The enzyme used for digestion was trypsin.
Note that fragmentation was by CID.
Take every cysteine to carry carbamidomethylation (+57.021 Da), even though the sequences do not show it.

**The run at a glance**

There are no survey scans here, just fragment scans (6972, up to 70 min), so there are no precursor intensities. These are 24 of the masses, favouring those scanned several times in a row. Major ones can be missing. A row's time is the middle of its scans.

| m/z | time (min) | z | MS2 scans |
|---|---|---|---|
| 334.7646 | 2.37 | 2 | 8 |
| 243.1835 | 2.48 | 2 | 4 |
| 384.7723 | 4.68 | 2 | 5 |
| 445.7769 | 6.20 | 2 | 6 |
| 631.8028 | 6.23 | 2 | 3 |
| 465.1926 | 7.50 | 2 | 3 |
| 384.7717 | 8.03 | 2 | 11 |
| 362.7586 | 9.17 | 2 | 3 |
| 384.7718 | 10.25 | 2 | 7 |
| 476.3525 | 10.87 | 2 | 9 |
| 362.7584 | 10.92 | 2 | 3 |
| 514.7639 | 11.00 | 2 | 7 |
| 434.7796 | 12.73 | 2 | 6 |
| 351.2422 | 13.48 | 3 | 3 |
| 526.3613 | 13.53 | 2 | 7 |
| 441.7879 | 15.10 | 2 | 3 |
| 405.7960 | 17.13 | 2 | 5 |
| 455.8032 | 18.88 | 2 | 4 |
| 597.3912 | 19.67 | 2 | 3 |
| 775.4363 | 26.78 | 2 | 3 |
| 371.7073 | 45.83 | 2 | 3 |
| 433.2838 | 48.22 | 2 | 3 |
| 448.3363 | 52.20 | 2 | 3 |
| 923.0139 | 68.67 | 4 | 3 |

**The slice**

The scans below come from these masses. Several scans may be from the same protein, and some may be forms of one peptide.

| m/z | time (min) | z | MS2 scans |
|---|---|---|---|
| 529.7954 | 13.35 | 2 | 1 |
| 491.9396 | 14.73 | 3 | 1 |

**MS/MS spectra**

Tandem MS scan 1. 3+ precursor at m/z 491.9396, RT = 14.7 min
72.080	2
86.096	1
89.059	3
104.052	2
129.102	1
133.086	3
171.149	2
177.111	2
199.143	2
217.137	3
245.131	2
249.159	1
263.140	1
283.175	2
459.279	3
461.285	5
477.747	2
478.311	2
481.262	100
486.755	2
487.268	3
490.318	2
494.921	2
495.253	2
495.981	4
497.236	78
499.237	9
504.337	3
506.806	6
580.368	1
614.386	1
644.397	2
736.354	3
Best candidate: NLIQLTAESSRNK [tentative, 45%]; alternatively other [tentative, 55%]
Ion assignments: L/I immonium 86.096, y1-H2O 129.102, y4-NH3 487.268

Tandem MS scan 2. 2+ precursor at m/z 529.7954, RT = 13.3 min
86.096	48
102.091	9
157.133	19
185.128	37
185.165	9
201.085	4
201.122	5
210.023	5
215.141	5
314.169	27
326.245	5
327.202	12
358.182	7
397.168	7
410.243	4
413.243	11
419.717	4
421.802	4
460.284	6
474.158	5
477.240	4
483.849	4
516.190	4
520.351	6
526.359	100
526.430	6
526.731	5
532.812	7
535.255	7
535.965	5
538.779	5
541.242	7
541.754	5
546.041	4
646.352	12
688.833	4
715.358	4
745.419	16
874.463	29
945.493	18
Best candidate: IAEVADAKNK [confident, 98%]
Ion assignments: L/I immonium 86.096, a2 157.133, b2 185.128, internal AE 201.085, b3 314.169, b4 413.243, y4 460.284, y6 646.352, y7 745.419, y8 874.463, y9 945.493

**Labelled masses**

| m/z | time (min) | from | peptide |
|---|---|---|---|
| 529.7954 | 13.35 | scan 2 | IAEVADAKNK |
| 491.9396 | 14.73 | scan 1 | NLIQLTAESSRNK (only a guess) |